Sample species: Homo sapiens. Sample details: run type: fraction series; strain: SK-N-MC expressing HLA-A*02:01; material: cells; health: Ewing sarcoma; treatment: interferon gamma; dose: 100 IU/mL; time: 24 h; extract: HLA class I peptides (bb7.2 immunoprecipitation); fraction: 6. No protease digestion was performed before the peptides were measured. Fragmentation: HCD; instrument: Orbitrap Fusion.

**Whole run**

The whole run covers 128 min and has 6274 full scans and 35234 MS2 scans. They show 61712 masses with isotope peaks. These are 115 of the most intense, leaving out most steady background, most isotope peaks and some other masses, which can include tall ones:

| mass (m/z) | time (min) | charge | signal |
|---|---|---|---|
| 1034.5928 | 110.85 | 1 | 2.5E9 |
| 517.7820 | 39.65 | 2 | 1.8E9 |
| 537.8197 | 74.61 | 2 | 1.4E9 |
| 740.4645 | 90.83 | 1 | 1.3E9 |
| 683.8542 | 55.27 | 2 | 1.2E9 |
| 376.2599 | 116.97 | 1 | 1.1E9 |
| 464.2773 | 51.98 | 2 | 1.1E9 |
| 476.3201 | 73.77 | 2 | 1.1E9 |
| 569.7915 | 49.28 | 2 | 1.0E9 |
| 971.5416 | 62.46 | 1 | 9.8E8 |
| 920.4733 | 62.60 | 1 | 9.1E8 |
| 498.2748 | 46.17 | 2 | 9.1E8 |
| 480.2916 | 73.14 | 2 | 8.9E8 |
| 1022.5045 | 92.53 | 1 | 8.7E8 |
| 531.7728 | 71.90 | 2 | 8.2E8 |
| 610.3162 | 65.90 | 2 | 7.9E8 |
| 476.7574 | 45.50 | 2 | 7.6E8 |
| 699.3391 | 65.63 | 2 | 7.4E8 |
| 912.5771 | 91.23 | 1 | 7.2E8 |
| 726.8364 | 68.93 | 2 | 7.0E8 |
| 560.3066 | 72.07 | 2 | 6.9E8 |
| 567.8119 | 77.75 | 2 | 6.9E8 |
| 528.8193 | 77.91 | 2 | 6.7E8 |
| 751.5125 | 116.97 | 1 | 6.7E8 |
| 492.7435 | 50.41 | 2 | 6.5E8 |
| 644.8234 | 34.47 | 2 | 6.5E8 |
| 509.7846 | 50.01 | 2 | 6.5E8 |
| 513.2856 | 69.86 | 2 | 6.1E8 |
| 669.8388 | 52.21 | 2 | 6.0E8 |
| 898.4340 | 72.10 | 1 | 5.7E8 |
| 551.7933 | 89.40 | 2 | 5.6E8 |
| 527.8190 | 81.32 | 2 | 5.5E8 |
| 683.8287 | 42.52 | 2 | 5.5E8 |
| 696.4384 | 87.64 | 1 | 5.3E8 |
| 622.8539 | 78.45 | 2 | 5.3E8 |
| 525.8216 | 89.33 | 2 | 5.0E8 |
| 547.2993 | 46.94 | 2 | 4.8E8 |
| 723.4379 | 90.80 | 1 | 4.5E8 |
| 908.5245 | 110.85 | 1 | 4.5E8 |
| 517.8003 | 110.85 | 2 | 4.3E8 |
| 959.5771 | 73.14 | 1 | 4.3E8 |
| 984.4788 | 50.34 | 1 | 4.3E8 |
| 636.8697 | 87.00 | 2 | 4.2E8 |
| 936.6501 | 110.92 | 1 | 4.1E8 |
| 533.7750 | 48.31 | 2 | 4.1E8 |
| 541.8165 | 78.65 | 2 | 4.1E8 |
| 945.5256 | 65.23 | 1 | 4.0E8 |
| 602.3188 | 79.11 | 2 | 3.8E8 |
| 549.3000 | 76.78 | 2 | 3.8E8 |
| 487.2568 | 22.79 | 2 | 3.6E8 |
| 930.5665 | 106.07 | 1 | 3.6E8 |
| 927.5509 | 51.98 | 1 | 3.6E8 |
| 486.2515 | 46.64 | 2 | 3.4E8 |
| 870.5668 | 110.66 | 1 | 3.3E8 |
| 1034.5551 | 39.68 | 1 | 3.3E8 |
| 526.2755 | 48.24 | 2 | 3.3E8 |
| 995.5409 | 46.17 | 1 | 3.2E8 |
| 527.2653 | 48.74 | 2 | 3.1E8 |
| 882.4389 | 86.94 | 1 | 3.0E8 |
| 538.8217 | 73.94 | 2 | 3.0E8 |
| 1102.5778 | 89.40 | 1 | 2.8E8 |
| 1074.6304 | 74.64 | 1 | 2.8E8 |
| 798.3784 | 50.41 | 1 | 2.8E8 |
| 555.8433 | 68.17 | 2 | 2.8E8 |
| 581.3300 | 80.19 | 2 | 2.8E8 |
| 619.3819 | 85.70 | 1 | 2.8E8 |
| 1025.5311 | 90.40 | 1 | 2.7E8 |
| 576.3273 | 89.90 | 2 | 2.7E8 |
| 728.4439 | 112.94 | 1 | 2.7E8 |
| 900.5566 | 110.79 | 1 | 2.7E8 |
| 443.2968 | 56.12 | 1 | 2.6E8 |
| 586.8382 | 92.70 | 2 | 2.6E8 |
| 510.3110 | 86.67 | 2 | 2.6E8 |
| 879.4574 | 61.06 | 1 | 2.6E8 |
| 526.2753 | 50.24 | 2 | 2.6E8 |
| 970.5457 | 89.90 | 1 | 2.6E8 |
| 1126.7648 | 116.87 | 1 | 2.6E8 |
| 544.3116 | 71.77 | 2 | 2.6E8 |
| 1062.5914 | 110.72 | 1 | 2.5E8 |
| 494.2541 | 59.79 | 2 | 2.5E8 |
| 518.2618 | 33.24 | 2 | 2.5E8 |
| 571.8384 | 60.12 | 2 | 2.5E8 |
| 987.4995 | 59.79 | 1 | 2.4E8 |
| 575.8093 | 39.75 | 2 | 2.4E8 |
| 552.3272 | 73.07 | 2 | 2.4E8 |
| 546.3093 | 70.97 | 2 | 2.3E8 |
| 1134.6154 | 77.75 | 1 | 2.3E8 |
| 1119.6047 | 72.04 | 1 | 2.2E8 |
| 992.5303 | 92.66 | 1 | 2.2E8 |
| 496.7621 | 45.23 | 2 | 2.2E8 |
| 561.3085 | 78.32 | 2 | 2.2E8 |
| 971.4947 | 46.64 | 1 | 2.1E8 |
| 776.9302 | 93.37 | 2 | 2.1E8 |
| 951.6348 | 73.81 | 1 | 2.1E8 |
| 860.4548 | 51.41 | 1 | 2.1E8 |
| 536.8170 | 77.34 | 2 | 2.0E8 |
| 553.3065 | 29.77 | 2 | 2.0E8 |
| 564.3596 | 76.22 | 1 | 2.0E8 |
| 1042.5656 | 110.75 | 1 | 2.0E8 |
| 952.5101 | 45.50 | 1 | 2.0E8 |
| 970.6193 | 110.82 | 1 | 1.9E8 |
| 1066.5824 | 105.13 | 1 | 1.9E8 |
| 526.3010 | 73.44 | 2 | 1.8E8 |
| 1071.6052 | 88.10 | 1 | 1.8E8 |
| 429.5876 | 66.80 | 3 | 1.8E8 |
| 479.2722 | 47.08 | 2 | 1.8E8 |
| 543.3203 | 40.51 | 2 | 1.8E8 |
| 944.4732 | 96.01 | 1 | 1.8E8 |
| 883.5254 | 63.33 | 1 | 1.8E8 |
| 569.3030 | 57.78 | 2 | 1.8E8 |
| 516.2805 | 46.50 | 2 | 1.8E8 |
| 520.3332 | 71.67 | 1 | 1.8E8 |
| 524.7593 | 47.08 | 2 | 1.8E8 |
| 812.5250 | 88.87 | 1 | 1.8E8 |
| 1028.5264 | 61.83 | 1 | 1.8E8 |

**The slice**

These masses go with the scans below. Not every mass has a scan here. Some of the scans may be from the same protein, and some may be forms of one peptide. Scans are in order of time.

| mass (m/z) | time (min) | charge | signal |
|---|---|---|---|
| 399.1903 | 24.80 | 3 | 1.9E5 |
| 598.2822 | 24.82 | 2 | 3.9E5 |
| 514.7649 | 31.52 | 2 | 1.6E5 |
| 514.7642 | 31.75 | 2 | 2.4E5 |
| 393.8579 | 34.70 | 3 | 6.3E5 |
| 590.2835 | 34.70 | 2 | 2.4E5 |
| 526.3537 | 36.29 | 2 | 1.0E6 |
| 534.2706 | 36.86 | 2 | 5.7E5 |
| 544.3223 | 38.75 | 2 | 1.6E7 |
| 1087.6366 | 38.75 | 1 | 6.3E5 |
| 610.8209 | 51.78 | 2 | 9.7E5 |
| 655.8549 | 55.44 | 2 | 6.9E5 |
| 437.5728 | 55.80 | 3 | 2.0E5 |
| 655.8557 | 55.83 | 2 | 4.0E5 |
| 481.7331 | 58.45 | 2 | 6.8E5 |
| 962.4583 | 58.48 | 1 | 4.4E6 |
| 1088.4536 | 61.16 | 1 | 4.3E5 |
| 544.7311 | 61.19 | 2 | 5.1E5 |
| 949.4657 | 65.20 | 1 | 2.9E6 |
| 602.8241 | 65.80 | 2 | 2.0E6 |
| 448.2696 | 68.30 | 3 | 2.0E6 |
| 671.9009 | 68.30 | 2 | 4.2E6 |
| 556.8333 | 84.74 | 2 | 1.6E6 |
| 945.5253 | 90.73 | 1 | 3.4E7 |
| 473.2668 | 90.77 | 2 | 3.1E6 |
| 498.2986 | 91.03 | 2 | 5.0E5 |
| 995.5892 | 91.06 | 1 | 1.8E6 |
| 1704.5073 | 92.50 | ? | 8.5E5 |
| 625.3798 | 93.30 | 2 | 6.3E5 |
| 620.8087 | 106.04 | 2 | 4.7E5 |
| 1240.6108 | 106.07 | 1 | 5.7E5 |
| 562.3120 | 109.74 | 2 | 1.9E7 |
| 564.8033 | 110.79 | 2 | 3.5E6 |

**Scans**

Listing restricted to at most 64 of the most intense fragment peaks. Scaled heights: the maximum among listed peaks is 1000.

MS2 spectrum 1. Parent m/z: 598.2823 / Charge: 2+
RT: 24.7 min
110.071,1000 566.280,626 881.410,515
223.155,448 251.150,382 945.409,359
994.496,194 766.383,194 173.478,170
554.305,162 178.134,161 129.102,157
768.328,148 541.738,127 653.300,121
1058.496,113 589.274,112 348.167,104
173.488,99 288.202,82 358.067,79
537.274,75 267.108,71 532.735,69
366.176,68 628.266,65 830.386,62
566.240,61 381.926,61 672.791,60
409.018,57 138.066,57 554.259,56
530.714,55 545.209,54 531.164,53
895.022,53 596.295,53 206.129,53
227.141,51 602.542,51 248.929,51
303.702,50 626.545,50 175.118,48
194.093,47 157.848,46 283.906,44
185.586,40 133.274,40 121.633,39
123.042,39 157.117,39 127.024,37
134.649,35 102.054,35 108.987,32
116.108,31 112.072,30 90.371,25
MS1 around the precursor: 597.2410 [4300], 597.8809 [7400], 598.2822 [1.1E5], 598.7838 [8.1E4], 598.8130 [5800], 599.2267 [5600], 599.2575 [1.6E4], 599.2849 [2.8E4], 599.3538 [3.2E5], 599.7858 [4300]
Labelled peaks: {"288.202": "y2 +RL", "554.305": "y4 +HE", "830.386": "y6 +M(+15.99)E", "945.409": "y7 +D", "1058.496": "y8 +L", "251.150": "b2 +HL", "366.176": "b3 +D", "532.735": "b8(2+)", "537.274": "y4-NH3", "766.383": "y6-CH4SO", "881.410": "y7-CH4SO", "994.496": "y8-CH4SO", "348.167": "b3-H2O", "223.155": "a2", "566.280": "precursor-CH4SO(2+)", "589.274": "precursor-H2O(2+)", "267.108": "internal-EH", "102.054": "imm(E)", "110.071": "imm(H)"}
Potential peptides:
* HLDM(+15.99)EHERL (0.99)

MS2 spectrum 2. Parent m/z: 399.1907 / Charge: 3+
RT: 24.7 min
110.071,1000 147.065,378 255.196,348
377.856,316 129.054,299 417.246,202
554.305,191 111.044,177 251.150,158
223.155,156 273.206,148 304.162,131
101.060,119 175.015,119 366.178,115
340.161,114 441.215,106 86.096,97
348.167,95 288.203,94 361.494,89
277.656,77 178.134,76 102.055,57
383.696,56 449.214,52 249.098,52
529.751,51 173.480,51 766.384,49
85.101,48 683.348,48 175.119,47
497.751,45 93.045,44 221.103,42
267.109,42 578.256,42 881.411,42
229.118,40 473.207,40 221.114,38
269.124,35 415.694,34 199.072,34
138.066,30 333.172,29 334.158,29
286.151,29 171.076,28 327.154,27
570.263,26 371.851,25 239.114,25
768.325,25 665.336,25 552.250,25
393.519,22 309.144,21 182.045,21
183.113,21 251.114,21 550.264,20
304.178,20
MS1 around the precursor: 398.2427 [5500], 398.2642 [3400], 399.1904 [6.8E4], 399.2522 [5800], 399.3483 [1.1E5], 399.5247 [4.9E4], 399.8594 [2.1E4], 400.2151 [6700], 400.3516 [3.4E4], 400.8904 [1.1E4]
The same neutral mass as scan 1, in a different charge state and at about the same time. Shared peaks include scan 1's b2, b3, y2 and y4.
Labelled peaks: {"288.203": "y2 +RL", "417.246": "y3 +E", "554.305": "y4 +H", "277.656": "y4(2+)", "683.348": "y5 +E", "415.694": "y6(2+) +M(+15.99)", "473.207": "y7(2+) +D", "529.751": "y8(2+) +L", "251.150": "b2 +HL", "366.178": "b3 +D", "665.336": "y5-H2O", "333.172": "y5-H2O(2+)", "766.384": "y6-CH4SO", "383.696": "y6-CH4SO(2+)", "881.411": "y7-CH4SO", "497.751": "y8-CH4SO(2+)", "348.167": "b3-H2O", "449.214": "b4-CH4SO", "578.256": "b5-CH4SO", "223.155": "a2", "377.856": "precursor-CH4SO(3+)", "229.118": "internal-LD", "239.114": "internal-EH-CO", "249.098": "internal-EH-H2O", "267.109": "internal-EH", "286.151": "internal-ER", "552.250": "internal-EHER", "86.096": "imm(L/I)", "102.055": "imm(E)", "110.071": "imm(H)"}
Potential peptides:
* HLDM(+15.99)EHERL (0.99)

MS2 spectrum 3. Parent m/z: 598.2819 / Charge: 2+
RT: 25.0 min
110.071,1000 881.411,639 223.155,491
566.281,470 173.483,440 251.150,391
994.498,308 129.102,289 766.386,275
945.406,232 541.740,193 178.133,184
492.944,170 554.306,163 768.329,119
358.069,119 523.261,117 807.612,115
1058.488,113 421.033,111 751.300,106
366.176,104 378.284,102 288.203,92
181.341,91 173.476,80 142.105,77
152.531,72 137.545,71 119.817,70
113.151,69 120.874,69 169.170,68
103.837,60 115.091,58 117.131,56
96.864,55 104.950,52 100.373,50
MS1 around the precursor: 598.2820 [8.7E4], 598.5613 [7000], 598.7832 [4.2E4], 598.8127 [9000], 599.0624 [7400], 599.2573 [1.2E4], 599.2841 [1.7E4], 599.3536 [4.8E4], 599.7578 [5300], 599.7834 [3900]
Same precursor as scan 1 and at about the same time. The peaks in common include that scan's b2, b3, y2, y4, y7 and y8.
Labelled peaks: {"288.203": "y2 +RL", "554.306": "y4 +HE", "945.406": "y7 +DM(+15.99)E", "1058.488": "y8 +L", "251.150": "b2 +HL", "366.176": "b3 +D", "766.386": "y6-CH4SO", "881.411": "y7-CH4SO", "994.498": "y8-CH4SO", "223.155": "a2", "566.281": "precursor-CH4SO(2+)", "110.071": "imm(H)"}
Potential peptides:
* HLDM(+15.99)EHERL (0.99)

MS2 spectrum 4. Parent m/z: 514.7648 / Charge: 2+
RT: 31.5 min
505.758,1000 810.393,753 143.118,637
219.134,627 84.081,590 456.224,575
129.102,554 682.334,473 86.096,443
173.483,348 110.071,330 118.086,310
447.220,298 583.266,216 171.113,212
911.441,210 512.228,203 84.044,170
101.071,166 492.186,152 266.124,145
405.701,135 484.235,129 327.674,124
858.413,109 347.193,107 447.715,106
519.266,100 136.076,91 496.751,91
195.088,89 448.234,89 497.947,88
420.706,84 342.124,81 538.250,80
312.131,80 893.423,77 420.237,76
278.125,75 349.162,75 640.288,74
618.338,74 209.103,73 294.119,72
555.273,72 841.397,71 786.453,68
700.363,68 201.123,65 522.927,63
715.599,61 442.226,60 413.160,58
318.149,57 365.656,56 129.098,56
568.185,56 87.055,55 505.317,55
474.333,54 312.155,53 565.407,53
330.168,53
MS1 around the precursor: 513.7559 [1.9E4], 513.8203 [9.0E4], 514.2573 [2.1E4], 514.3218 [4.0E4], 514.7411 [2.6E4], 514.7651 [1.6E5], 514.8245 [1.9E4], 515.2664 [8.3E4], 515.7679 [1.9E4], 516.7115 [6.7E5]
Labelled peaks: {"118.086": "y1 +V", "219.134": "y2 +T", "347.193": "y3 +Q", "858.413": "y8", "171.113": "b2 +GI", "318.149": "b3 +M(+15.99)", "512.228": "b5 +GH", "583.266": "b6 +A", "682.334": "b7 +V", "810.393": "b8 +Q", "405.701": "b8(2+)", "911.441": "b9 +T", "456.224": "b9(2+)", "201.123": "y2-H2O", "330.168": "y3-NH3", "420.706": "y8-H2O(2+)", "448.234": "b5-CH4SO", "519.266": "b6-CH4SO", "618.338": "b7-CH4SO", "893.423": "b9-H2O", "447.220": "b9-H2O(2+)", "447.715": "b9-NH3(2+)", "143.118": "a2", "484.235": "a5", "555.273": "a6", "505.758": "precursor-H2O(2+)", "195.088": "internal-GH", "209.103": "internal-HA", "266.124": "internal-GHA", "342.124": "internal-M(+15.99)GH", "413.160": "internal-M(+15.99)GHA", "84.044": "imm(Q-NH3)", "86.096": "imm(L/I)", "101.071": "imm(Q)", "110.071": "imm(H)"}
Potential peptides:
* GIM(+15.99)GHAVQTV (0.99)

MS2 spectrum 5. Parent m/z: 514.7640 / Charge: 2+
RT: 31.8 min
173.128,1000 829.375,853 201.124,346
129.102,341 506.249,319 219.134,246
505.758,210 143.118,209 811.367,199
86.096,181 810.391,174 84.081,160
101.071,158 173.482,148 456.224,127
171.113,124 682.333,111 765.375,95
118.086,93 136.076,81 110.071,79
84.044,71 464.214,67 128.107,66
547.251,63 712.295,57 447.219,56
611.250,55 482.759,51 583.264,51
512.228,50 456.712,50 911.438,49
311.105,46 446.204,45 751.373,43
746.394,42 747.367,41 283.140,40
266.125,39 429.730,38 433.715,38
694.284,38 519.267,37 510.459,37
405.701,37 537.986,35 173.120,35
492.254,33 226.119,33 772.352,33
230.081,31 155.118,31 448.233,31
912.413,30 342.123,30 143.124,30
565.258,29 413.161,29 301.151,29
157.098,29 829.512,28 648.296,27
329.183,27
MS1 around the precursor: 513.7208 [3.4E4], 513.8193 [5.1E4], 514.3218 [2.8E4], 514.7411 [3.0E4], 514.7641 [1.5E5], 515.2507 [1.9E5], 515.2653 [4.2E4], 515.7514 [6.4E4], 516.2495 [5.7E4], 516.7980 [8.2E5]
The same precursor as scan 4 and at about the same time. Recurring here: scan 4's b6, b7, b8, b8(2+), b9, b9(2+), y1 and y2.
Labelled peaks: {"118.086": "y1 +V", "219.134": "y2 +T", "171.113": "b2 +GI", "512.228": "b5 +M(+15.99)GH", "583.264": "b6 +A", "682.333": "b7 +V", "810.391": "b8 +Q", "405.701": "b8(2+)", "911.438": "b9 +T", "456.224": "b9(2+)", "201.124": "y2-H2O", "329.183": "y3-H2O", "448.233": "b5-CH4SO", "519.267": "b6-CH4SO", "565.258": "b6-H2O", "746.394": "b8-CH4SO", "447.219": "b9-H2O(2+)", "143.118": "a2", "505.758": "precursor-H2O(2+)", "506.249": "precursor-NH3(2+)", "266.125": "internal-GHA", "342.123": "internal-M(+15.99)GH", "413.161": "internal-M(+15.99)GHA", "84.044": "imm(Q-NH3)", "86.096": "imm(L/I)", "101.071": "imm(Q)", "110.071": "imm(H)"}
Potential peptides:
* GIM(+15.99)GHAVQTV (0.99)
Likely also present: TVGDKYM(+15.99)TV, 2+, precursor 515.25. Ions: y6 772.352, b7 811.367, y7 829.375, b8 912.413

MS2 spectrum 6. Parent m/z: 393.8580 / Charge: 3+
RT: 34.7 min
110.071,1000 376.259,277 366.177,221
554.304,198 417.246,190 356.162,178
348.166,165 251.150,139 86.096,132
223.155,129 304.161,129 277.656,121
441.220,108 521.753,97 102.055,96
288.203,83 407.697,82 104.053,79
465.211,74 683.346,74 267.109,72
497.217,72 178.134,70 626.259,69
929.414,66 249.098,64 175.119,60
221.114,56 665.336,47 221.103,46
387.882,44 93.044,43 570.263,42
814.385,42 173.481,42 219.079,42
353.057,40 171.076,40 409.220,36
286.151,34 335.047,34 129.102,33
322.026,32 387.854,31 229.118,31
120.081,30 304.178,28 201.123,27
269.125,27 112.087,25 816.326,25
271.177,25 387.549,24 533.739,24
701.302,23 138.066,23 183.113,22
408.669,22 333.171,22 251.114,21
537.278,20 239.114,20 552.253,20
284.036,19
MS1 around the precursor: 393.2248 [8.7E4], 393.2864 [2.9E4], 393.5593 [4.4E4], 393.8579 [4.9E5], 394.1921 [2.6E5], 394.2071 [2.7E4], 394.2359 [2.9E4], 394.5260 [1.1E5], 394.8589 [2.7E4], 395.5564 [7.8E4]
Against scan 3, the neutral mass is about 16.00 Da lighter. Shared peaks include scan 3's b2, b3, y2 and y4. Moved by the same mass: scan 3's y7 to 929.414.
Labelled peaks: {"288.203": "y2 +RL", "417.246": "y3 +E", "554.304": "y4 +H", "277.656": "y4(2+)", "683.346": "y5 +E", "814.385": "y6 +M", "407.697": "y6(2+)", "929.414": "y7 +D", "465.211": "y7(2+)", "521.753": "y8(2+) +L", "251.150": "b2 +HL", "366.177": "b3 +D", "497.217": "b4 +M", "626.259": "b5 +E", "271.177": "y2-NH3", "537.278": "y4-NH3", "665.336": "y5-H2O", "333.171": "y5-H2O(2+)", "348.166": "b3-H2O", "223.155": "a2", "387.854": "precursor-H2O(3+)", "201.123": "internal-LD-CO", "229.118": "internal-LD", "239.114": "internal-EH-CO", "249.098": "internal-EH-H2O", "267.109": "internal-EH", "286.151": "internal-ER", "552.253": "internal-EHER", "86.096": "imm(L/I)", "102.055": "imm(E)", "104.053": "imm(M)", "110.071": "imm(H)", "112.087": "imm(R-NH3)"}
Potential peptides:
* HLDMEHERL (0.99)

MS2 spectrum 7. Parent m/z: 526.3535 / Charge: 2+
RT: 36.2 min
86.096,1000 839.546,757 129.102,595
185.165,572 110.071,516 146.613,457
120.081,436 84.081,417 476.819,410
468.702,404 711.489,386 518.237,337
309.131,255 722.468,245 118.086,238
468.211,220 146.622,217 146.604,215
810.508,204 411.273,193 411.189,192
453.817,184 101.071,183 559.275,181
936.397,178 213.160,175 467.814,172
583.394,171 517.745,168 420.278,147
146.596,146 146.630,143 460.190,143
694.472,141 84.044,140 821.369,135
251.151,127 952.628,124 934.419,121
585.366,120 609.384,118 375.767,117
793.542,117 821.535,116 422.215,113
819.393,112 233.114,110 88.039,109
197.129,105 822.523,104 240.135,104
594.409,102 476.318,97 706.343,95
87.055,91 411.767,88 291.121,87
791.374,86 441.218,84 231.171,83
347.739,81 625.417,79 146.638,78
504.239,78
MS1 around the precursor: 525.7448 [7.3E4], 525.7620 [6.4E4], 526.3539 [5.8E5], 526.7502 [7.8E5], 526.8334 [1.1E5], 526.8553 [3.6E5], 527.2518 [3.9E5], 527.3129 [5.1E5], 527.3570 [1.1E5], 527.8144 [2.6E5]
Labelled peaks: {"118.086": "y1 +V", "231.171": "y2 +I", "583.394": "y5 +RPV", "711.489": "y6 +K", "839.546": "y7 +Q", "420.278": "y7(2+)", "952.628": "y8 +L", "476.819": "y8(2+)", "213.160": "b2 +VL", "625.417": "b5 +QKR", "722.468": "b6 +P", "821.535": "b7 +V", "411.273": "b7(2+)", "467.814": "b8(2+) +I", "822.523": "y7-NH3", "411.767": "y7-NH3(2+)", "185.165": "a2", "694.472": "a6", "793.542": "a7", "84.044": "imm(Q-NH3)", "84.081": "imm(K-NH3)", "86.096": "imm(L/I)", "101.071": "imm(Q)"}
Potential peptides:
* VLQKRPVIV (0.99)
Likely also present: NGHIHFDNV, 2+, precursor 526.75. Ions: b3 309.131, b4 422.215, b5 559.275, b6 706.343, b7 821.369

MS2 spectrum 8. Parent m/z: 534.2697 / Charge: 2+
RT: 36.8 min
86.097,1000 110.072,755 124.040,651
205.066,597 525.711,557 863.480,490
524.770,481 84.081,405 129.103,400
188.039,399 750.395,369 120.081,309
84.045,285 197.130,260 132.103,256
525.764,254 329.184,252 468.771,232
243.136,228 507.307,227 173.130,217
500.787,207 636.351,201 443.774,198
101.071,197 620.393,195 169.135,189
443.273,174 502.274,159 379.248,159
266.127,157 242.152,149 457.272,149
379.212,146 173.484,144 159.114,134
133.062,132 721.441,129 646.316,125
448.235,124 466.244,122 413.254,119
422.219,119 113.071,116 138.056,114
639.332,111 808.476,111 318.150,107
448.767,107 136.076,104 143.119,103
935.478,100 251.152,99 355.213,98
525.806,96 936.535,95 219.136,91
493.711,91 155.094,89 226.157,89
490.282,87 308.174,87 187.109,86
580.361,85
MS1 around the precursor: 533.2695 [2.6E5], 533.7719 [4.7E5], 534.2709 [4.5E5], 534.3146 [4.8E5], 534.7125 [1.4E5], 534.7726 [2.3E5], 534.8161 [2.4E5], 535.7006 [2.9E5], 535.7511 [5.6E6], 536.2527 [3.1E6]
Labelled peaks: {"133.062": "y1 +N", "329.184": "y3 +PV", "466.244": "y4 +H", "636.351": "y6 +GL", "750.395": "y7 +N", "863.480": "y8 +I", "205.066": "b2 +GM(+15.99)", "318.150": "b3 +I", "935.478": "b9", "448.235": "y4-H2O", "502.274": "precursor-CH4SO(2+)", "525.764": "precursor-NH3(2+)", "308.174": "internal-GLH", "422.219": "internal-NGLH", "86.097": "imm(L/I)", "110.072": "imm(H)"}
Potential peptides:
* GM(+15.99)INGLHPVN (0.99)
Likely also present: KLHQITSQL, 2+, precursor 534.31. Ions: y1 132.103, b3 379.248, b4 507.307, b5 620.393, b6 721.441, b7 808.476, b8 936.535

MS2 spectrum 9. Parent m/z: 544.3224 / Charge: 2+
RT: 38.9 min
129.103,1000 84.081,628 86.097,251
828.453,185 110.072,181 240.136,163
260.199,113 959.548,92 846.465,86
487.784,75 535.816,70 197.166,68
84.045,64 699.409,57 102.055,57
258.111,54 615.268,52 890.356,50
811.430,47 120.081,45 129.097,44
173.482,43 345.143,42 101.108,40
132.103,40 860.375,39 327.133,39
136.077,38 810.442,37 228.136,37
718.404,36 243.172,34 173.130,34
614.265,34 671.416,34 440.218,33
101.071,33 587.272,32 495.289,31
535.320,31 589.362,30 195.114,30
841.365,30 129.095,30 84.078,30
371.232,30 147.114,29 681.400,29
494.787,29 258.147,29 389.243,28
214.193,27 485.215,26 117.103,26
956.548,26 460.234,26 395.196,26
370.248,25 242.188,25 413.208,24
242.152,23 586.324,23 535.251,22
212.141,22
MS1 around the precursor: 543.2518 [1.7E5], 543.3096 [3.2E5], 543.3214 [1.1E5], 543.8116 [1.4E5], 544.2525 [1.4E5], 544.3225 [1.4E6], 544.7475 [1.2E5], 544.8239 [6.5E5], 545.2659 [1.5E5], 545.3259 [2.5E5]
Labelled peaks: {"132.103": "y1 +L", "260.199": "y2 +K", "389.243": "y3 +E", "589.362": "y5 +SI", "718.404": "y6 +E", "846.465": "y7 +Q", "959.548": "y8 +I", "242.188": "b2 +KI", "370.248": "b3 +Q", "586.324": "b5 +ES", "699.409": "b6 +I", "828.453": "b7 +E", "956.548": "b8 +K", "243.172": "y2-NH3", "371.232": "y3-H2O", "681.400": "b6-H2O", "810.442": "b7-H2O", "811.430": "b7-NH3", "101.108": "a1", "214.193": "a2", "671.416": "a6", "535.320": "precursor-H2O(2+)", "535.816": "precursor-NH3(2+)", "327.133": "internal-QES-H2O", "345.143": "internal-QES", "84.045": "imm(E-H2O)", "84.081": "imm(K-NH3)", "86.097": "imm(L/I)", "101.071": "imm(Q)", "102.055": "imm(E)"}
Potential peptides:
* KIQESIEKL (0.99)

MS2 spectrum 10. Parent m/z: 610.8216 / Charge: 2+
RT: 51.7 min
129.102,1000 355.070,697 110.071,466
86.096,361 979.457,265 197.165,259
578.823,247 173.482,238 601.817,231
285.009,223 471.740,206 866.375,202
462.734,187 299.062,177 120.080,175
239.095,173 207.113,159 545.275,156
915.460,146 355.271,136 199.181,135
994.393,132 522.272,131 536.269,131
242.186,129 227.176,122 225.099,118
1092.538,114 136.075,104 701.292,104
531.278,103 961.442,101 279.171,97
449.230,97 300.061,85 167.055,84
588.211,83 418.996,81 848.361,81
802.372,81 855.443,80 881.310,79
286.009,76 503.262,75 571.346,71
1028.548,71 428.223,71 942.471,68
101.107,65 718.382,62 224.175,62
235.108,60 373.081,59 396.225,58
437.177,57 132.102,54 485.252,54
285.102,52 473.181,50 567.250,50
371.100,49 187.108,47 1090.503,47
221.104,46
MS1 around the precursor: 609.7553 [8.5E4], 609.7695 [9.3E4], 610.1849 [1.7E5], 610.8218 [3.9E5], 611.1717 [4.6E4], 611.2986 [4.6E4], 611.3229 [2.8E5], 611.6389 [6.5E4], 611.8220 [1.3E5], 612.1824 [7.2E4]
Labelled peaks: {"132.102": "y1 +I", "279.171": "y2 +F", "503.262": "y4 +HS", "866.375": "y7 +SEM(+15.99)", "979.457": "y8 +I", "1092.538": "y9 +L", "242.186": "b2 +KL", "355.271": "b3 +I", "571.346": "b5 +SE", "718.382": "b6 +M(+15.99)", "855.443": "b7 +H", "428.223": "b7(2+)", "942.471": "b8 +S", "471.740": "b8(2+)", "545.275": "b9(2+) +F", "485.252": "y4-H2O", "802.372": "y7-CH4SO", "848.361": "y7-H2O", "915.460": "y8-CH4SO", "961.442": "y8-H2O", "1028.548": "y9-CH4SO", "224.175": "b2-H2O", "462.734": "b8-H2O(2+)", "536.269": "b9-H2O(2+)", "101.107": "a1", "578.823": "precursor-CH4SO(2+)", "601.817": "precursor-H2O(2+)", "86.096": "imm(L/I)", "110.071": "imm(H)", "120.080": "imm(F)"}
Potential peptides:
* KLISEM(+15.99)HSFI (0.99)

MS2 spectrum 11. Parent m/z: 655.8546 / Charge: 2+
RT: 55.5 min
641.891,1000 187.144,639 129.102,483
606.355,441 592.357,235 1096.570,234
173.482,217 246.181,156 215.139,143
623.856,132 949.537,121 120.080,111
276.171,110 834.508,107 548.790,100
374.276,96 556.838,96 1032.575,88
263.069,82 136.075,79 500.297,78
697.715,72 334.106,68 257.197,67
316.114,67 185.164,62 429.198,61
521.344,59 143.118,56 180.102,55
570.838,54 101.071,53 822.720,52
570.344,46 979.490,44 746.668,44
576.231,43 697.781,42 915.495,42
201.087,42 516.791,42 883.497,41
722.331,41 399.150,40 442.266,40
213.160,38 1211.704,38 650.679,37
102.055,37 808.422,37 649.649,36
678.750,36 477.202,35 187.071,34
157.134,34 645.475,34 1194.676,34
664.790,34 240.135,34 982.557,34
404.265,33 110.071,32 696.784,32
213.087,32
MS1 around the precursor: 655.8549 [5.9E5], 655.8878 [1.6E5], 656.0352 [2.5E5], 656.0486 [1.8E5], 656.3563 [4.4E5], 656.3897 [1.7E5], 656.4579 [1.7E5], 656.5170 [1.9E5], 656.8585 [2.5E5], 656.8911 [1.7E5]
Labelled peaks: {"246.181": "y2 +KV", "374.276": "y3 +K", "521.344": "y4 +F", "834.508": "y7 +AEL", "949.537": "y8 +D", "1096.570": "y9 +M(+15.99)", "548.790": "y9(2+)", "215.139": "b2 +TL", "477.202": "b4 +M(+15.99)D", "1032.575": "y9-CH4SO", "516.791": "y9-CH4SO(2+)", "187.144": "a2", "623.856": "precursor-CH4SO(2+)", "316.114": "internal-DAE", "334.106": "internal-M(+15.99)DA", "404.265": "internal-FKK", "429.198": "internal-DAEL", "102.055": "imm(E)", "120.080": "imm(F)"}
Potential peptides:
* TLM(+15.99)DAELFKKV (0.99)

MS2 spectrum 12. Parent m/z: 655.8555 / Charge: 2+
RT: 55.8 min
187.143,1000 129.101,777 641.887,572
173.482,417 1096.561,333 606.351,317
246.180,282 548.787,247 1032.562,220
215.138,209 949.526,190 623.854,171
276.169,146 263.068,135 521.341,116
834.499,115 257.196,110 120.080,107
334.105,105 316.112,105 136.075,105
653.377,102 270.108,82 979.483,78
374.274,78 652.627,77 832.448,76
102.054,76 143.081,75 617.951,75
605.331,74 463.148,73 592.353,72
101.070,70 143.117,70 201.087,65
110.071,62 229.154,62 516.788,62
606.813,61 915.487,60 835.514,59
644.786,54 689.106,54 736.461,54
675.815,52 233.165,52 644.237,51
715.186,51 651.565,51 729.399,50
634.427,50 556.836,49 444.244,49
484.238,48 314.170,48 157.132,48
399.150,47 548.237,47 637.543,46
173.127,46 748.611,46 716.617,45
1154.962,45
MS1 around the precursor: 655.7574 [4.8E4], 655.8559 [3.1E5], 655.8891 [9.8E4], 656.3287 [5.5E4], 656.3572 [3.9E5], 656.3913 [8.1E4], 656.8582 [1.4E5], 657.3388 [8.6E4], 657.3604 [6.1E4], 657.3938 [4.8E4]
Same precursor as scan 11 and at about the same time. Shared peaks include that scan's b2, y2, y3, y4, y7, y8, y9 and y9(2+).
Labelled peaks: {"246.180": "y2 +KV", "374.274": "y3 +K", "521.341": "y4 +F", "634.427": "y5 +L", "834.499": "y7 +AE", "949.526": "y8 +D", "1096.561": "y9 +M(+15.99)", "548.787": "y9(2+)", "605.331": "y10(2+) +L", "215.138": "b2 +TL", "548.237": "b5 +M(+15.99)DA", "229.154": "y2-NH3", "1032.562": "y9-CH4SO", "516.788": "y9-CH4SO(2+)", "484.238": "b5-CH4SO", "187.143": "a2", "623.854": "precursor-CH4SO(2+)", "314.170": "internal-AEL", "316.112": "internal-DAE", "334.105": "internal-M(+15.99)DA", "463.148": "internal-M(+15.99)DAE", "102.054": "imm(E)", "120.080": "imm(F)"}
Potential peptides:
* TLM(+15.99)DAELFKKV (0.99)

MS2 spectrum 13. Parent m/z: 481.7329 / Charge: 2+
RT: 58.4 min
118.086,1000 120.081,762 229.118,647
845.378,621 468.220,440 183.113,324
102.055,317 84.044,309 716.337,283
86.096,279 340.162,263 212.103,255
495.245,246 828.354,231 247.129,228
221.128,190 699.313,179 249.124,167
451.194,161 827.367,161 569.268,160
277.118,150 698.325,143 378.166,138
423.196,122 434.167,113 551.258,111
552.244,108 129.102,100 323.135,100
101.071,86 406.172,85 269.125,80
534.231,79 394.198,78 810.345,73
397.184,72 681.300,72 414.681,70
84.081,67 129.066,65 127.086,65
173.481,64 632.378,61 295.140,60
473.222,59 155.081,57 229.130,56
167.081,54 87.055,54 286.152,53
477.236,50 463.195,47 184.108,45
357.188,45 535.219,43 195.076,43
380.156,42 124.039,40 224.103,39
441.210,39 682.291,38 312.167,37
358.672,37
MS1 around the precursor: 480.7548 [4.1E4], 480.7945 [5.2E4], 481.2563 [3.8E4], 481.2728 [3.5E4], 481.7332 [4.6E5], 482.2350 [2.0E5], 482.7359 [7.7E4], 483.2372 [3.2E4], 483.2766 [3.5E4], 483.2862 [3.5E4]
Labelled peaks: {"118.086": "y1 +V", "247.129": "y2 +E", "394.198": "y3 +F", "495.245": "y4 +T", "129.066": "b2 +AG", "340.162": "b4 +PN", "468.220": "b5 +Q", "569.268": "b6 +T", "716.337": "b7 +F", "845.378": "b8 +E", "229.118": "y2-H2O", "477.236": "y4-H2O", "323.135": "b4-NH3", "451.194": "b5-NH3", "551.258": "b6-H2O", "552.244": "b6-NH3", "698.325": "b7-H2O", "699.313": "b7-NH3", "827.367": "b8-H2O", "828.354": "b8-NH3", "101.071": "a2", "312.167": "a4", "473.222": "precursor-NH3(2+)", "127.086": "internal-GP-CO", "155.081": "internal-GP", "184.108": "internal-PN-CO", "212.103": "internal-PN", "221.128": "internal-TF-CO", "249.124": "internal-TF", "269.125": "internal-GPN", "277.118": "internal-FE", "378.166": "internal-TFE", "397.184": "internal-GPNQ", "441.210": "internal-PNQT", "84.044": "imm(E-H2O)", "87.055": "imm(N)", "102.055": "imm(E)", "120.081": "imm(F)"}
Potential peptides:
* AGPNQTFEV (0.99)

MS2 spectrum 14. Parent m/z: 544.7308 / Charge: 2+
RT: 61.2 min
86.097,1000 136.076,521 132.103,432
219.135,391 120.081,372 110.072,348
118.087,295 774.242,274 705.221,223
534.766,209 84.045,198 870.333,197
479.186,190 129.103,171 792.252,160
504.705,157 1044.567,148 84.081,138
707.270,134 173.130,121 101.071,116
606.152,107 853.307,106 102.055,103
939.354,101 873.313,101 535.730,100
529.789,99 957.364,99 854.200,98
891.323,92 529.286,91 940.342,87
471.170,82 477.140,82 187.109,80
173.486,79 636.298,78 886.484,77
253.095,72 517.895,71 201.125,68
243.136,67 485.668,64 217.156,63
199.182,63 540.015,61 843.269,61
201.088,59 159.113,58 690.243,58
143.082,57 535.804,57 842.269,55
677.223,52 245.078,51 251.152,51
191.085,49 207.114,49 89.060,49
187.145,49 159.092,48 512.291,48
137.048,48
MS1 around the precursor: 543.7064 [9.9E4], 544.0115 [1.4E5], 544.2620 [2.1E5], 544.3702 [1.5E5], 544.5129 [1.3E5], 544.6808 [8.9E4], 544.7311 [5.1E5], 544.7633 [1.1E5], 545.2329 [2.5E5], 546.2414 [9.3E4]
Labelled peaks: {"132.103": "y1 +L", "219.135": "y2 +S", "479.186": "b4", "707.270": "b6 +NN", "870.333": "b7 +Y", "957.364": "b8 +S", "201.125": "y2-H2O", "690.243": "b6-NH3", "853.307": "b7-NH3", "939.354": "b8-H2O", "940.342": "b8-NH3", "207.114": "a2", "535.730": "precursor-H2O(2+)", "245.078": "internal-DE", "84.045": "imm(E-H2O)", "86.097": "imm(L/I)", "102.055": "imm(E)", "120.081": "imm(F)", "136.076": "imm(Y)"}
Potential peptides:
* FSDENNYSL (0.99)

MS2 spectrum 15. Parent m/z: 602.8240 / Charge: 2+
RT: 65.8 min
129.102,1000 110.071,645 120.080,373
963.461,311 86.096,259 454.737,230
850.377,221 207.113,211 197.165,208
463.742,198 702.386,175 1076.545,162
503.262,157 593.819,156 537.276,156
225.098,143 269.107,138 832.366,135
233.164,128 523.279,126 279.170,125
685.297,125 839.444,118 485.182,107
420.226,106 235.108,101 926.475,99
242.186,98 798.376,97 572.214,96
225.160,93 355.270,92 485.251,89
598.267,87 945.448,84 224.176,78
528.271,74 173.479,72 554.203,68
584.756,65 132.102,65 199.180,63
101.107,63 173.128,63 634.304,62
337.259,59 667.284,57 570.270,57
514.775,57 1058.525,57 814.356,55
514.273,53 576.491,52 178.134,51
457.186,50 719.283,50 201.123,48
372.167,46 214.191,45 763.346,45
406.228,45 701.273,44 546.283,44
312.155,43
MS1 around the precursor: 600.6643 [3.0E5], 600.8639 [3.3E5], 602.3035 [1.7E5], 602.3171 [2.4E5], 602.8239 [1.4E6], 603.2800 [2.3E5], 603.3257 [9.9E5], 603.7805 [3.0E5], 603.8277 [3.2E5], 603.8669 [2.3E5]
Relative to scan 10, this peptide measures about 16.00 Da lighter. The peaks in common include scan 10's b2, b3, y1, y2 and y4. Moved by the same mass, divided by the ion's charge: scan 10's b6 to 702.386, b7 to 839.444, b7(2+) to 420.226, b8 to 926.475, b8(2+) to 463.742.
Labelled peaks: {"132.102": "y1 +I", "279.170": "y2 +F", "503.262": "y4 +HS", "634.304": "y5 +M", "763.346": "y6 +E", "850.377": "y7 +S", "963.461": "y8 +I", "1076.545": "y9 +L", "242.186": "b2 +KL", "355.270": "b3 +I", "702.386": "b6 +SEM", "839.444": "b7 +H", "420.226": "b7(2+)", "926.475": "b8 +S", "463.742": "b8(2+)", "537.276": "b9(2+) +F", "485.251": "y4-H2O", "832.366": "y7-H2O", "945.448": "y8-H2O", "1058.525": "y9-H2O", "224.176": "b2-H2O", "225.160": "b2-NH3", "337.259": "b3-H2O", "454.737": "b8-H2O(2+)", "528.271": "b9-H2O(2+)", "101.107": "a1", "214.191": "a2", "593.819": "precursor-H2O(2+)", "173.128": "internal-IS-CO", "201.123": "internal-IS", "207.113": "internal-SF-CO", "225.098": "internal-HS", "235.108": "internal-SF", "269.107": "internal-MH", "372.167": "internal-HSF", "485.182": "internal-SEMH", "86.096": "imm(L/I)", "110.071": "imm(H)", "120.080": "imm(F)"}
Potential peptides:
* KLISEMHSFI (0.99)

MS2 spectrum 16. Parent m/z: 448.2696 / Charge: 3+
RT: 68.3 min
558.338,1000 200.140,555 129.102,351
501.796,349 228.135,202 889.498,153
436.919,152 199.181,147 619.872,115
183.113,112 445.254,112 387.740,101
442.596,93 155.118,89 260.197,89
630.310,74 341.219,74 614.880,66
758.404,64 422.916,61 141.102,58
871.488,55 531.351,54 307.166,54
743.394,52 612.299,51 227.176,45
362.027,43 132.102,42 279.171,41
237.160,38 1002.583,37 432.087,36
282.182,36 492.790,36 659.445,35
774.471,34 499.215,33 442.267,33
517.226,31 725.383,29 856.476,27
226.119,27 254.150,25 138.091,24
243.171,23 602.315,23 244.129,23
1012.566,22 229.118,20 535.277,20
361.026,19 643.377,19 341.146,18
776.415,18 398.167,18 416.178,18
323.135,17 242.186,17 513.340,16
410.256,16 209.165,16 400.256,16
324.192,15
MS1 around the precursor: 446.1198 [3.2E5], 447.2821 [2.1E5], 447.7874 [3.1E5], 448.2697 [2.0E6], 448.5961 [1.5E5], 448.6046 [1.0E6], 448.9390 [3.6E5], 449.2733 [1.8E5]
Labelled peaks: {"132.102": "y1 +L", "260.197": "y2 +K", "531.351": "y5 +GTI", "659.445": "y6 +K", "774.471": "y7 +D", "387.740": "y7(2+)", "889.498": "y8 +D", "445.254": "y8(2+)", "1002.583": "y9 +I", "501.796": "y9(2+)", "558.338": "y10(2+) +L", "614.880": "y11(2+) +L", "410.256": "y11(3+)", "228.135": "b2 +NL", "341.219": "b3 +L", "242.186": "y2-H2O", "243.171": "y2-NH3", "513.340": "y5-H2O", "871.488": "y8-H2O", "492.790": "y9-H2O(2+)", "324.192": "b3-NH3", "200.140": "a2", "442.267": "precursor-H2O(3+)", "442.596": "precursor-NH3(3+)", "199.181": "internal-LL-CO", "227.176": "internal-LL", "229.118": "internal-ID", "244.129": "internal-DK", "400.256": "internal-KGTI", "416.178": "internal-DDKG"}
Potential peptides:
* NLLIDDKGTIKL (0.99)

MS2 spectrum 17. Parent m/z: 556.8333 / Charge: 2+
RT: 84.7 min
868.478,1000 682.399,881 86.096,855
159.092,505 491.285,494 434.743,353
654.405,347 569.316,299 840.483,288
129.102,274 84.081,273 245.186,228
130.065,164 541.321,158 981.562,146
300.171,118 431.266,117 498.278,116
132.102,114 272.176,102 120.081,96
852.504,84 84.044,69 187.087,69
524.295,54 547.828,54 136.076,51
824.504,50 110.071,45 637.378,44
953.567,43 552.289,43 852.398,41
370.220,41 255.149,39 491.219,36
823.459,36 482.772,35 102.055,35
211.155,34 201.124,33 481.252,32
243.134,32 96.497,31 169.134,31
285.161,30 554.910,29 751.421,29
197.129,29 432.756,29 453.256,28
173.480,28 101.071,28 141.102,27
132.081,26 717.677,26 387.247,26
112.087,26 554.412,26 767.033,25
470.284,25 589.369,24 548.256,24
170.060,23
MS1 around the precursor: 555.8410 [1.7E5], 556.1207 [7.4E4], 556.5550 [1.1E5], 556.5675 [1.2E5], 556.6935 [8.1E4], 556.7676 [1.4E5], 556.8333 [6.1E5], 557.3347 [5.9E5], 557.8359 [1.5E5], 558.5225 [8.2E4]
Labelled peaks: {"132.102": "y1 +L", "245.186": "y2 +L", "431.266": "y3 +W", "370.220": "b3 +RVN", "498.278": "b4 +Q", "569.316": "b5 +A", "285.161": "b5(2+)", "682.399": "b6 +I", "868.478": "b7 +W", "434.743": "b7(2+)", "981.562": "b8 +L", "491.285": "b8(2+)", "481.252": "b4-NH3", "552.289": "b5-NH3", "482.772": "b8-NH3(2+)", "470.284": "a4", "541.321": "a5", "654.405": "a6", "840.483": "a7", "953.567": "a8", "547.828": "precursor-H2O(2+)", "272.176": "internal-IW-CO", "300.171": "internal-IW", "84.044": "imm(Q-NH3)", "86.096": "imm(L/I)", "101.071": "imm(Q)", "112.087": "imm(R-NH3)", "159.092": "imm(W)"}
Potential peptides:
* RVNQAIWLL (0.99)

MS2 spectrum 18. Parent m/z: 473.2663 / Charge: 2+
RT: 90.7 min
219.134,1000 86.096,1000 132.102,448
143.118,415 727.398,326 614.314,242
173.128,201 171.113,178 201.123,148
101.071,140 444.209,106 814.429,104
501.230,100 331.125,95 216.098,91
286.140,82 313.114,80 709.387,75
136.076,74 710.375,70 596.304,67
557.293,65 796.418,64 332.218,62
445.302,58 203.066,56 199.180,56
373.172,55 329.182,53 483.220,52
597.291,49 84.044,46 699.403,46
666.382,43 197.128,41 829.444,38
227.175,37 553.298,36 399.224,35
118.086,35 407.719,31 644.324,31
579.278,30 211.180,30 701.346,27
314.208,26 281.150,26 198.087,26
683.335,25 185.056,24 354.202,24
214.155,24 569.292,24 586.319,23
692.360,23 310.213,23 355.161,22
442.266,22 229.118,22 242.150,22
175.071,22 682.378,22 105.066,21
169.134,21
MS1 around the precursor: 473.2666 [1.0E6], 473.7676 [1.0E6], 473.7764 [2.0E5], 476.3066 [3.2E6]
Labelled peaks: {"132.102": "y1 +L", "219.134": "y2 +S", "332.218": "y3 +I", "445.302": "y4 +L", "171.113": "b2 +GL", "286.140": "b3 +D", "373.172": "b4 +S", "501.230": "b5 +Q", "614.314": "b6 +L", "727.398": "b7 +I", "814.429": "b8 +S", "201.123": "y2-H2O", "314.208": "y3-H2O", "355.161": "b4-H2O", "483.220": "b5-H2O", "596.304": "b6-H2O", "597.291": "b6-NH3", "709.387": "b7-H2O", "710.375": "b7-NH3", "796.418": "b8-H2O", "143.118": "a2", "586.319": "a6", "699.403": "a7", "175.071": "internal-DS-CO", "185.056": "internal-DS-H2O", "198.087": "internal-SQ-H2O", "199.180": "internal-LI-CO", "203.066": "internal-DS", "214.155": "internal-QL-CO", "216.098": "internal-SQ", "227.175": "internal-LI", "229.118": "internal-LD", "242.150": "internal-QL", "313.114": "internal-DSQ-H2O", "329.182": "internal-SQL", "331.125": "internal-DSQ", "442.266": "internal-SQLI", "444.209": "internal-LDSQ", "84.044": "imm(Q-NH3)", "86.096": "imm(L/I)", "101.071": "imm(Q)"}
Potential peptides:
* GLDSQLISL (0.99)

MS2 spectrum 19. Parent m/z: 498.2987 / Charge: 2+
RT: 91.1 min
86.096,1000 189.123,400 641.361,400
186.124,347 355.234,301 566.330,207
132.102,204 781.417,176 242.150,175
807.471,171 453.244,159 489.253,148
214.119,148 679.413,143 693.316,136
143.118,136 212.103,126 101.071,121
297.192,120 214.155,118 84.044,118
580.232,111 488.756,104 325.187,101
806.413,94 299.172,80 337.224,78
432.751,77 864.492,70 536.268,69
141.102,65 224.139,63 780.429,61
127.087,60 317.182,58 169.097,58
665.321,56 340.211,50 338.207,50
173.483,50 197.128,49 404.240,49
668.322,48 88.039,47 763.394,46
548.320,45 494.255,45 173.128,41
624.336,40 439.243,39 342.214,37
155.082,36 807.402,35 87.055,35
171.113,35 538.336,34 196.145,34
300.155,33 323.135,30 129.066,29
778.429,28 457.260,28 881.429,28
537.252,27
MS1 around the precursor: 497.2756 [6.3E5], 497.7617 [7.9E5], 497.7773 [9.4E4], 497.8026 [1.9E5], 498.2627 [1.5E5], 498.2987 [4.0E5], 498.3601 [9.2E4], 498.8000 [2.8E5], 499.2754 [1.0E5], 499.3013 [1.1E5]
Labelled peaks: {"132.102": "y1 +L", "189.123": "y2 +G", "317.182": "y3 +Q", "641.361": "y7", "242.150": "b2 +QL", "355.234": "b3 +L", "566.330": "b6 +PGG", "679.413": "b7 +L", "807.471": "b8 +Q", "864.492": "b9 +G", "171.113": "y2-H2O", "299.172": "y3-H2O", "300.155": "y3-NH3", "624.336": "y7-NH3", "224.139": "b2-H2O", "337.224": "b3-H2O", "338.207": "b3-NH3", "548.320": "b6-H2O", "101.071": "a1", "214.155": "a2", "538.336": "a6", "127.087": "internal-PG-CO", "155.082": "internal-PG", "212.103": "internal-PGG", "325.187": "internal-LPGG", "453.244": "internal-PGGLQ", "84.044": "imm(Q-NH3)", "86.096": "imm(L/I)"}
Potential peptides:
* QLLPGGLQGL (0.99)

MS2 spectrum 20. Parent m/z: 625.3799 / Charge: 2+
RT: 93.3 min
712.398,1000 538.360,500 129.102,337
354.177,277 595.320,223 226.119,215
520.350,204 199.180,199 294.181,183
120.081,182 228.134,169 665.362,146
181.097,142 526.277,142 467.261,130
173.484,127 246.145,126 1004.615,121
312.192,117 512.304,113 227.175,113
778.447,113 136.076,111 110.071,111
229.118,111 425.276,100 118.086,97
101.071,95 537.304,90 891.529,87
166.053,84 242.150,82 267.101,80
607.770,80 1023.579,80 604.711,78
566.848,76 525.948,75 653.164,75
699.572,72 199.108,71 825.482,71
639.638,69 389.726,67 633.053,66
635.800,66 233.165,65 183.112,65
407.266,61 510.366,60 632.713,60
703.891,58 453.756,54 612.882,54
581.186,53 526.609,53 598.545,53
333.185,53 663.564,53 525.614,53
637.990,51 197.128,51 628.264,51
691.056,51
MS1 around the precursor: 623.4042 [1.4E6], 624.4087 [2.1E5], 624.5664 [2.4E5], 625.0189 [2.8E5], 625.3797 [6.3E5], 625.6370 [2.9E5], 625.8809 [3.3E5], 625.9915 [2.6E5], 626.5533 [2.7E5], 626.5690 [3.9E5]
Labelled peaks: {"118.086": "y1 +V", "246.145": "y2 +Q", "712.398": "y6", "825.482": "y7 +L", "1023.579": "y9 +PT", "227.175": "b2 +IL", "425.276": "b4 +PT", "538.360": "b5 +L", "891.529": "b8 +PQQ", "1004.615": "b9 +L", "228.134": "y2-H2O", "229.118": "y2-NH3", "407.266": "b4-H2O", "520.350": "b5-H2O", "199.180": "a2", "510.366": "a5", "294.181": "internal-LPT-H2O", "312.192": "internal-LPT", "354.177": "internal-PQQ", "467.261": "internal-LPQQ", "537.304": "internal-PTLPQ", "595.320": "internal-PQQLQ", "665.362": "internal-PTLPQQ", "101.071": "imm(Q)"}
Potential peptides:
* ILPTLPQQLQV (0.99)

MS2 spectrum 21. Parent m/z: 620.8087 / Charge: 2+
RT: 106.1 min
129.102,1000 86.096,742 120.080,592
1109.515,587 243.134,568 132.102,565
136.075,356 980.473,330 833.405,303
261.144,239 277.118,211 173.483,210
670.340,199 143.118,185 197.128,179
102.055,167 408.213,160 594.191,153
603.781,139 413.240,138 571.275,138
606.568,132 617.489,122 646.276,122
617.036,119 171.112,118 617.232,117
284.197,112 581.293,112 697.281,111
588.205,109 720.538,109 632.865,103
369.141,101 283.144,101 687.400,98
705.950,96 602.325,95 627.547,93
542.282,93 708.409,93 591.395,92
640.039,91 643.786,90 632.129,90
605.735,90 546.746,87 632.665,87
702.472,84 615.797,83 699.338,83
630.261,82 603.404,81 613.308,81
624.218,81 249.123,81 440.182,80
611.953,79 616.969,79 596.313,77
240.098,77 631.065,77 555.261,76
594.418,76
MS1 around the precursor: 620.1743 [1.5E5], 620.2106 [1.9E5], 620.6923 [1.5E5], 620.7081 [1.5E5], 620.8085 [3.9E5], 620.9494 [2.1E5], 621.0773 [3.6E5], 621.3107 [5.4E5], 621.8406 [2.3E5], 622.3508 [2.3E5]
Labelled peaks: {"132.102": "y1 +L", "261.144": "y2 +E", "408.213": "y3 +F", "571.275": "y4 +Y", "699.338": "y5 +Q", "171.112": "b2 +GL", "284.197": "b3 +L", "413.240": "b4 +E", "542.282": "b5 +E", "670.340": "b6 +Q", "833.405": "b7 +Y", "980.473": "b8 +F", "1109.515": "b9 +E", "243.134": "y2-H2O", "143.118": "a2", "249.123": "internal-FE-CO", "277.118": "internal-FE", "440.182": "internal-YFE", "86.096": "imm(L/I)", "102.055": "imm(E)", "120.080": "imm(F)", "136.075": "imm(Y)"}
Potential peptides:
* GLLEEQYFEL (0.99)

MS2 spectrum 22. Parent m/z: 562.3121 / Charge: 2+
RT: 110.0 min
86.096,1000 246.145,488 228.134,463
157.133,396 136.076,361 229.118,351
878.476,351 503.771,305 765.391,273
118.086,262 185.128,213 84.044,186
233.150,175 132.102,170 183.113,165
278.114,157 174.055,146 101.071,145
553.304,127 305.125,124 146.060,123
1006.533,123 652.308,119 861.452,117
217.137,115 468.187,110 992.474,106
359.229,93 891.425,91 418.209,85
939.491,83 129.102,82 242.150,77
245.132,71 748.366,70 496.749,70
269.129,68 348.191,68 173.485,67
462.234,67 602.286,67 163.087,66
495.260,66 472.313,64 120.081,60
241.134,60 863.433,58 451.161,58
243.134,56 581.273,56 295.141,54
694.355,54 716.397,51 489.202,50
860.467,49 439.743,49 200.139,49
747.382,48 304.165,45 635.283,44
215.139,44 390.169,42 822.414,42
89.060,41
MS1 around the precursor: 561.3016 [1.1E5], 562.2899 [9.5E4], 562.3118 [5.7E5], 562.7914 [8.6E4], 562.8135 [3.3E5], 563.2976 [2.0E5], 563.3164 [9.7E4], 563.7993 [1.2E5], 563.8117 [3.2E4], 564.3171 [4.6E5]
Labelled peaks: no ion series assigned
Potential peptides: no reliable match

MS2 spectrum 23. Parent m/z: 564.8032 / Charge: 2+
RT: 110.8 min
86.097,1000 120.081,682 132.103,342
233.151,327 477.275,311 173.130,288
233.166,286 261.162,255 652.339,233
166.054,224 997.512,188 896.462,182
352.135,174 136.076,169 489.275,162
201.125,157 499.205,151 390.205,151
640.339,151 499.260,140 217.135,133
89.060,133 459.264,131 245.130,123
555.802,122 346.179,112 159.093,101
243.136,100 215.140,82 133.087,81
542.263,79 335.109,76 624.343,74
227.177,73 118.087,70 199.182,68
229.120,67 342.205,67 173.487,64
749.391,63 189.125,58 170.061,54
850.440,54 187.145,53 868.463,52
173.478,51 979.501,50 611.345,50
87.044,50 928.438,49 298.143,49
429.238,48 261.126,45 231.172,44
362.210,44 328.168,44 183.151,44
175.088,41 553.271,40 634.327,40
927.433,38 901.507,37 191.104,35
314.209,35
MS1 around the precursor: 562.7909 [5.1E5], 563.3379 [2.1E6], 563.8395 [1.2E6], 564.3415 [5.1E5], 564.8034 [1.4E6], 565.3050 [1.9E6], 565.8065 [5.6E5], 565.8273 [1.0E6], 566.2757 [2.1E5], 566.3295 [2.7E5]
Labelled peaks: {"132.103": "y1 +L", "233.151": "y2 +T", "477.275": "y4 +PF", "640.339": "y5 +Y", "261.162": "b2 +FL", "390.205": "b3 +E", "489.275": "b4 +V", "652.339": "b5 +Y", "749.391": "b6 +P", "896.462": "b7 +F", "997.512": "b8 +T", "215.140": "y2-H2O", "459.264": "y4-H2O", "850.440": "y7-H2O", "634.327": "b5-H2O", "979.501": "b8-H2O", "233.166": "a2", "362.210": "a3", "624.343": "a5", "868.463": "a7", "555.802": "precursor-H2O(2+)", "201.125": "internal-EV-CO", "217.135": "internal-PF-CO", "229.120": "internal-EV", "243.136": "internal-LE", "245.130": "internal-PF", "261.126": "internal-YP", "328.168": "internal-PFT-H2O", "342.205": "internal-LEV", "346.179": "internal-PFT", "86.097": "imm(L/I)", "120.081": "imm(F)", "136.076": "imm(Y)"}
Potential peptides:
* FLEVYPFTL (0.99)

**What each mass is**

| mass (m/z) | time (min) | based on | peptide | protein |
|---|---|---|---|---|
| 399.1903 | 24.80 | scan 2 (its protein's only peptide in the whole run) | HLDM(+15.99)EHERL | MSANTD4 (rests on one peptide) |
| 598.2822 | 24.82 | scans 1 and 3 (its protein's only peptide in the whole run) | HLDM(+15.99)EHERL | MSANTD4 (rests on one peptide) |
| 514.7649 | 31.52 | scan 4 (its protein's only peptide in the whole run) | GIM(+15.99)GHAVQTV | GEMIN6 (rests on one peptide) |
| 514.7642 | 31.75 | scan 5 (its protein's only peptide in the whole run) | GIM(+15.99)GHAVQTV | GEMIN6 (rests on one peptide) |
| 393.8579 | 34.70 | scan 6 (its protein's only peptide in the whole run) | HLDMEHERL | MSANTD4 (rests on one peptide) |
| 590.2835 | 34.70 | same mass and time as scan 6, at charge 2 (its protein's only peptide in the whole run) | HLDMEHERL | MSANTD4 (rests on one peptide) |
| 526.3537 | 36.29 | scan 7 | VLQKRPVIV | IFI16 |
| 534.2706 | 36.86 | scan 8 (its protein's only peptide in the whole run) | GM(+15.99)INGLHPVN | GTF3C4 (rests on one peptide) |
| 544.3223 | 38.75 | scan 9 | KIQESIEKL | APOL3 |
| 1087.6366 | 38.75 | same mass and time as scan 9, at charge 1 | KIQESIEKL | APOL3 |
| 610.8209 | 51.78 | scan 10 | KLISEM(+15.99)HSFI | IFI16 |
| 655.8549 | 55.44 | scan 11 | TLM(+15.99)DAELFKKV | RALGDS (or a close relative) |
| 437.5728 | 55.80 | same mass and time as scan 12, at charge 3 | TLM(+15.99)DAELFKKV | RALGDS (or a close relative) |
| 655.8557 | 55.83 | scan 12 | TLM(+15.99)DAELFKKV | RALGDS (or a close relative) |
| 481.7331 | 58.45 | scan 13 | AGPNQTFEV | IFI16 |
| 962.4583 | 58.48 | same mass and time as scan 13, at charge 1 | AGPNQTFEV | IFI16 |
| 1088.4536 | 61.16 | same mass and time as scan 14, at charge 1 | FSDENNYSL | RALGDS |
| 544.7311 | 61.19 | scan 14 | FSDENNYSL | RALGDS |
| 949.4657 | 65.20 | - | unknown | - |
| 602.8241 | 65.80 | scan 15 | KLISEMHSFI | IFI16 |
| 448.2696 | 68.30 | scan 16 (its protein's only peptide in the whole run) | NLLIDDKGTIKL | CDK1 (rests on one peptide) |
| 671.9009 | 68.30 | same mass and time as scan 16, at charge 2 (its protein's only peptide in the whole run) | NLLIDDKGTIKL | CDK1 (rests on one peptide) |
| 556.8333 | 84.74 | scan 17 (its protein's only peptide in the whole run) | RVNQAIWLL | RPS5 (rests on one peptide) |
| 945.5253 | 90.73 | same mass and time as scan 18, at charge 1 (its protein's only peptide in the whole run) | GLDSQLISL | RCOR2 (rests on one peptide) |
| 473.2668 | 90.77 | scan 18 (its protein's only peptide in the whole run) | GLDSQLISL | RCOR2 (rests on one peptide) |
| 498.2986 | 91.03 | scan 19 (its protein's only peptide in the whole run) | QLLPGGLQGL | GTF2H4 (rests on one peptide) |
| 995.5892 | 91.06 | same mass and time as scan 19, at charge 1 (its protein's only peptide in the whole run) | QLLPGGLQGL | GTF2H4 (rests on one peptide) |
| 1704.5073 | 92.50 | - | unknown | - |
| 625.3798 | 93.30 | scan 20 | ILPTLPQQLQV | CIC |
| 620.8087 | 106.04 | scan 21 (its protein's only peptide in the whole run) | GLLEEQYFEL | ROCK1 (rests on one peptide) |
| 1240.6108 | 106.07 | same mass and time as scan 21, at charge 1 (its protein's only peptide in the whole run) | GLLEEQYFEL | ROCK1 (rests on one peptide) |
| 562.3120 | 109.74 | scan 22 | unknown | - |
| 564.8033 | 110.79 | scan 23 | FLEVYPFTL | IFI16 |

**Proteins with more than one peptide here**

- Scans 7, 10, 13, 15 and 23: 4 peptides of Gamma-interferon-inducible protein 16 (IFI16, Q16666). These scans cover residues 199-207, 282-290, 377-386 and 641-649 of its 785 residues.
- Scans 11, 12 and 14: 2 peptides of Ral guanine nucleotide dissociation stimulator (RALGDS, Q12967). These scans cover residues 395-405 and 519-527 of its 914 residues. 1 of the peptides could also come from a close relative.